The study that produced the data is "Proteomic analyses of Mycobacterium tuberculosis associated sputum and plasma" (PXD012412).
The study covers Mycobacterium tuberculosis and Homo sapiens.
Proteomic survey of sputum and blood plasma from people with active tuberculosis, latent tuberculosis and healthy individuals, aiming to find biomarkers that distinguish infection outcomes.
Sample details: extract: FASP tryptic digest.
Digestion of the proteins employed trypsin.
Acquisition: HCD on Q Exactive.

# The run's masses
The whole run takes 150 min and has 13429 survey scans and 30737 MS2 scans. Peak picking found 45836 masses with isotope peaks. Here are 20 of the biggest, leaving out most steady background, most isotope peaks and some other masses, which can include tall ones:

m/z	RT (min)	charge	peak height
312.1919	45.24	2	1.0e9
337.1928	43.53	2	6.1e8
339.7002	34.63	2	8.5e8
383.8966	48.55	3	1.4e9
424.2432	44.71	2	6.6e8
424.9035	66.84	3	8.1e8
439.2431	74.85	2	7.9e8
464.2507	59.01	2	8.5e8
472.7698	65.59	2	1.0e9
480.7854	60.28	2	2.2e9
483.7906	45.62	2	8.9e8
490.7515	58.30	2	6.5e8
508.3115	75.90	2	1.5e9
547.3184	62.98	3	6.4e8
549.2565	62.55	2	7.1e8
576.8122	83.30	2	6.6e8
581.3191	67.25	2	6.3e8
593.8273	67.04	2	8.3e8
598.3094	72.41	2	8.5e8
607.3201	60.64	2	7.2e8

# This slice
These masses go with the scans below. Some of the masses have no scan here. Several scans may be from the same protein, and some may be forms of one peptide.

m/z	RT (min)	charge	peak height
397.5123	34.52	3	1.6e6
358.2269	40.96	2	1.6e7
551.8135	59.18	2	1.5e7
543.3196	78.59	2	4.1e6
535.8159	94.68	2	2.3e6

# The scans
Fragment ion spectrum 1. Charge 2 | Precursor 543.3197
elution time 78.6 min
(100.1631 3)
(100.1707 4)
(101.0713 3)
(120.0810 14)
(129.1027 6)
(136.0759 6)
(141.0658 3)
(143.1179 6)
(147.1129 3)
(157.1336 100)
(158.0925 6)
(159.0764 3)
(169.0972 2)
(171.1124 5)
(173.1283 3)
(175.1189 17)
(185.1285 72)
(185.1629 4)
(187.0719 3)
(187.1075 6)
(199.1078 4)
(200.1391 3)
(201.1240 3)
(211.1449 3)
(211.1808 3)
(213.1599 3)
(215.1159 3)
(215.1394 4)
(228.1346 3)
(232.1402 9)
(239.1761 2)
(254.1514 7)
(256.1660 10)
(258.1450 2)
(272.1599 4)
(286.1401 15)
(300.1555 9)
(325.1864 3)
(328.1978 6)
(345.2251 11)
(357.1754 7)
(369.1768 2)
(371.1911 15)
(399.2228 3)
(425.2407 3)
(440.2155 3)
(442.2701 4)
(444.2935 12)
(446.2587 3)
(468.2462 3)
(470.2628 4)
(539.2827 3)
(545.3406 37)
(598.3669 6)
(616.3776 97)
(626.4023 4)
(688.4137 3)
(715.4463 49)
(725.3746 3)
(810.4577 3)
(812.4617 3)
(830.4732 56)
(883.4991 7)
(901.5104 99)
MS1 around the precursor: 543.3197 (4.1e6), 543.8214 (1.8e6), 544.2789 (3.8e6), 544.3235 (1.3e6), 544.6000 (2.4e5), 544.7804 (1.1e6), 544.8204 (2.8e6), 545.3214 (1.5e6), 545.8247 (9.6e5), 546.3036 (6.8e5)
Candidates, best first:
1. ALADVATVLGR - 0.99
Fragment ions: 157.1336: a(2)+; 901.5104: y(9)+; 616.3776: y(6)+; 185.1285: b(2)+; 830.4732: y(8)+; 715.4463: y(7)+; 545.3406: y(5)+; 175.1189: y(1)+; 371.1911: b(4)+; 286.1401: int ADV; 444.2935: y(4)+; 345.2251: y(3)+; 256.1660: b(3)+; 300.1555: int LAD; 232.1402: y(2)+; 357.1754: int ADVA; 883.4991: y(9)-H2O+; 254.1514: int VAT-H2O; 598.3669: y(6)-H2O+; 158.0925: y(1)-NH3+; 143.1179: int VA-CO; 328.1978: y(3)-NH3+; 171.1124: int VA; 272.1599: int VAT; 470.2628: b(5)+; 185.1629: int VL-CO; 201.1240: int TV; 187.0719: int AD; 173.1283: int TV-CO; 159.0764: int AD-CO; 812.4617: y(8)-H2O+; 213.1599: int VL; 215.1159: y(2)-NH3+; 399.2228: int LADV

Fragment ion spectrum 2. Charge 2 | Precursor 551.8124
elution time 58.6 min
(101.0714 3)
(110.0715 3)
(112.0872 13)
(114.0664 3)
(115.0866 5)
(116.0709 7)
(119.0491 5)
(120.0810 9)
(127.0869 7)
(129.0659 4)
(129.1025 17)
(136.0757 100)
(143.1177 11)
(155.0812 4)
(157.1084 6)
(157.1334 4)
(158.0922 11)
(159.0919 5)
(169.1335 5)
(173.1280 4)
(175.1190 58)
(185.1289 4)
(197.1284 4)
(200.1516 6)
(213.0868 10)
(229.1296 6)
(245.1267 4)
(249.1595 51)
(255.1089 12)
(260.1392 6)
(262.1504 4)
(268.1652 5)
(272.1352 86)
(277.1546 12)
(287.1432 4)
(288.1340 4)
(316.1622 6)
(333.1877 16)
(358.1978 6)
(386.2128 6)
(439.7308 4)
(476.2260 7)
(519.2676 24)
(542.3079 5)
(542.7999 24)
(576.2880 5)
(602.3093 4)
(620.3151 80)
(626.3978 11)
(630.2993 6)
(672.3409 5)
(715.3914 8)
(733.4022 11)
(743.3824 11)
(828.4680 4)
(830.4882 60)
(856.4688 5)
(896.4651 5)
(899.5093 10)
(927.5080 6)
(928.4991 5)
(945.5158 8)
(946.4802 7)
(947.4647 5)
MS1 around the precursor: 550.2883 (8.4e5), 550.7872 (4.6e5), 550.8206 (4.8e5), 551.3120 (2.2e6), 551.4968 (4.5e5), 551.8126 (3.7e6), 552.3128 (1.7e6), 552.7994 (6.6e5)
Candidates, best first:
1. RLEWIAASR selected as M+1 - 0.25
2. QGMKVQALAR selected as M+1 - 0.10
More than one peptide fits the precursor and some of the fragments.
Fragment ions (best match): 175.1190: y(1)+; 542.7999: parent-NH3++; 333.1877: y(3)+; 112.0872: imm. R-NH3; 158.0922: y(1)-NH3+; 899.5093: a(8)+; 945.5158: y(8)+; 157.1084: y(1)-H2O+; 316.1622: y(3)-NH3+; 386.2128: y(4)-H2O+; 927.5080: b(8)+; 159.0919: imm. W; 542.3079: parent-H2O++; 262.1504: y(2)+; 245.1267: y(2)-NH3+

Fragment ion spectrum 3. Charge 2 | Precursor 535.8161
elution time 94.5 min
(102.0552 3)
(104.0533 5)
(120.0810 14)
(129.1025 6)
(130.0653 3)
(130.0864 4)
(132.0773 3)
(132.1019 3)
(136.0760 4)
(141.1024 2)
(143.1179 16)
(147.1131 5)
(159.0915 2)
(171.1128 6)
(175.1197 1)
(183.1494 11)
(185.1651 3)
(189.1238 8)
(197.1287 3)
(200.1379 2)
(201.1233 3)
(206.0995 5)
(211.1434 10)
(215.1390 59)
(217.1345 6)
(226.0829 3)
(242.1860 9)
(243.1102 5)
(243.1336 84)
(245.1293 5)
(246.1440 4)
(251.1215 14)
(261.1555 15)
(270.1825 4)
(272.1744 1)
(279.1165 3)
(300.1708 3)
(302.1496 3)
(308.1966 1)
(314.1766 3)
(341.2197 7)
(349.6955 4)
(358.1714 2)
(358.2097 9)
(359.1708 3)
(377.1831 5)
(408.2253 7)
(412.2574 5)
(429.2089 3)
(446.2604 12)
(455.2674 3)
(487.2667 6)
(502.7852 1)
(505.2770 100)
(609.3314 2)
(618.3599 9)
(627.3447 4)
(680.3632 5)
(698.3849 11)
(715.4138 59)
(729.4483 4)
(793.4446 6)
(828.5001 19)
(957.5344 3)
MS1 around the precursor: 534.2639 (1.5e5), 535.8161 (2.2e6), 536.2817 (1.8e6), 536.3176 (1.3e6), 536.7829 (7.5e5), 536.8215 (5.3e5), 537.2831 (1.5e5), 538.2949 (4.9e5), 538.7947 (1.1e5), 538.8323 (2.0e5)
Candidates, best first:
1. IEIPLPFGGK - 0.99
Fragment ions: 505.2770: y(5)+; 243.1336: b(2)+; 715.4138: y(7)+; 215.1390: a(2)+; 828.5001: y(8)+; 261.1555: y(3)+; 120.0810: imm. F; 698.3849: y(7)-NH3+; 183.1494: int IP-CO; 211.1434: int IP; 618.3599: y(6)+; 358.2097: y(7)++; 408.2253: y(4)+; 217.1345: int PF-CO; 129.1025: y(1)-H2O+; 245.1293: int PF; 147.1131: y(1)+; 130.0864: y(1)-NH3+; 349.6955: y(7)-NH3++; 359.1708: int PFGG; 302.1496: int PFG; 102.0552: imm. E; 957.5344: y(9)+; 455.2674: int PLPF; 308.1966: int PLP

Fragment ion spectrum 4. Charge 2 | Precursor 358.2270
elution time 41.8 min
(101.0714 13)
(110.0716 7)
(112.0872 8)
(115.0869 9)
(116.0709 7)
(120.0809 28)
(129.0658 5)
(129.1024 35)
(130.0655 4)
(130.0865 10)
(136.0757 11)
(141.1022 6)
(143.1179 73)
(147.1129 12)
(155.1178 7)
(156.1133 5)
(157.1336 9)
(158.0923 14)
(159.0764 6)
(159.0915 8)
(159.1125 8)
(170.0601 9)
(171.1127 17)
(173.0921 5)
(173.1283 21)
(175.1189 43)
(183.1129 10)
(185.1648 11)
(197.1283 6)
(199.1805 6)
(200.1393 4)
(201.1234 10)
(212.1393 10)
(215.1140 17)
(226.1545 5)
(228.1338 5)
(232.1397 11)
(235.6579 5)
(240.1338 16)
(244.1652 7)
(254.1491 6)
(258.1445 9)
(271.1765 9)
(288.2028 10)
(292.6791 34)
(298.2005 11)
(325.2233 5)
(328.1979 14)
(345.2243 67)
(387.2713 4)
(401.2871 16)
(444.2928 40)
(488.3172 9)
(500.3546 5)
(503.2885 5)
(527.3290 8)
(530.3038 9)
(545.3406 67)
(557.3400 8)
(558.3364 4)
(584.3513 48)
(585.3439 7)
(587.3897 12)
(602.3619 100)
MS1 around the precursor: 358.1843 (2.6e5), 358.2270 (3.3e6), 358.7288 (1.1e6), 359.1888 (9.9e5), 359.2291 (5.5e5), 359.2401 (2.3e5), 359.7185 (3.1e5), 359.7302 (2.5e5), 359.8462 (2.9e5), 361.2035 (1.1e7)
Candidates, best first:
1. LGVTGLR - 0.55
2. VATVLGR - 0.10
More than one peptide fits the precursor and some of the fragments.
Fragment ions (best match): 602.3619: y(6)+; 143.1179: a(2)+; 345.2243: y(3)+; 545.3406: y(5)+; 584.3513: y(6)-H2O+; 175.1189: y(1)+; 292.6791: y(6)-H2O++; 173.1283: int VT-CO; 171.1127: b(2)+; 240.1338: int GVT-H2O; 328.1979: y(3)-NH3+; 158.0923: y(1)-NH3+; 201.1234: int VT; 183.1129: int VT-H2O; 288.2028: y(2)+; 258.1445: int GVT; 271.1765: y(2)-NH3+; 112.0872: imm. R-NH3; 527.3290: y(5)-H2O+; 159.0764: int TG

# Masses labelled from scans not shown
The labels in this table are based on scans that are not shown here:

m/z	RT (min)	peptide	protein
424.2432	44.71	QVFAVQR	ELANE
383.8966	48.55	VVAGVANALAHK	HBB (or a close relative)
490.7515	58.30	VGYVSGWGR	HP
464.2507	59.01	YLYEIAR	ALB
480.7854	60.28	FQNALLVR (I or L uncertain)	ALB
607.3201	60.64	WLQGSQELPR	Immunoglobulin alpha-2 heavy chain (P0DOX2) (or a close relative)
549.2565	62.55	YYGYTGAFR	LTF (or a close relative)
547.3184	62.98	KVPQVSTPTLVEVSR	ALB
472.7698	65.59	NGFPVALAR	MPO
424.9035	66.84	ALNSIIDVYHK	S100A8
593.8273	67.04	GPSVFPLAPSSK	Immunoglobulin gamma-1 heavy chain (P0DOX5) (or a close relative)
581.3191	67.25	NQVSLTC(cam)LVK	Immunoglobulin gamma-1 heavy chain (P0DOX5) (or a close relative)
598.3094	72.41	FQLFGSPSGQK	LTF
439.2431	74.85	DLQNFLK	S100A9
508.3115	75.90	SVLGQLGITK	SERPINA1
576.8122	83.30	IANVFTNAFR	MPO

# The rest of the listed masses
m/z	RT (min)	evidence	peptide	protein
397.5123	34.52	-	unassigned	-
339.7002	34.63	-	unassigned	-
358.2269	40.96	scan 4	LGVTGLR (uncertain)	-
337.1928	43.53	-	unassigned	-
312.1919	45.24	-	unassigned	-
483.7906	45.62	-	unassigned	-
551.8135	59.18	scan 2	RLEWIAASR selected as M+1 (only a guess)	-
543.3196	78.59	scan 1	ALADVATVLGR	NCSTN
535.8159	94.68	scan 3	IEIPLPFGGK	APOB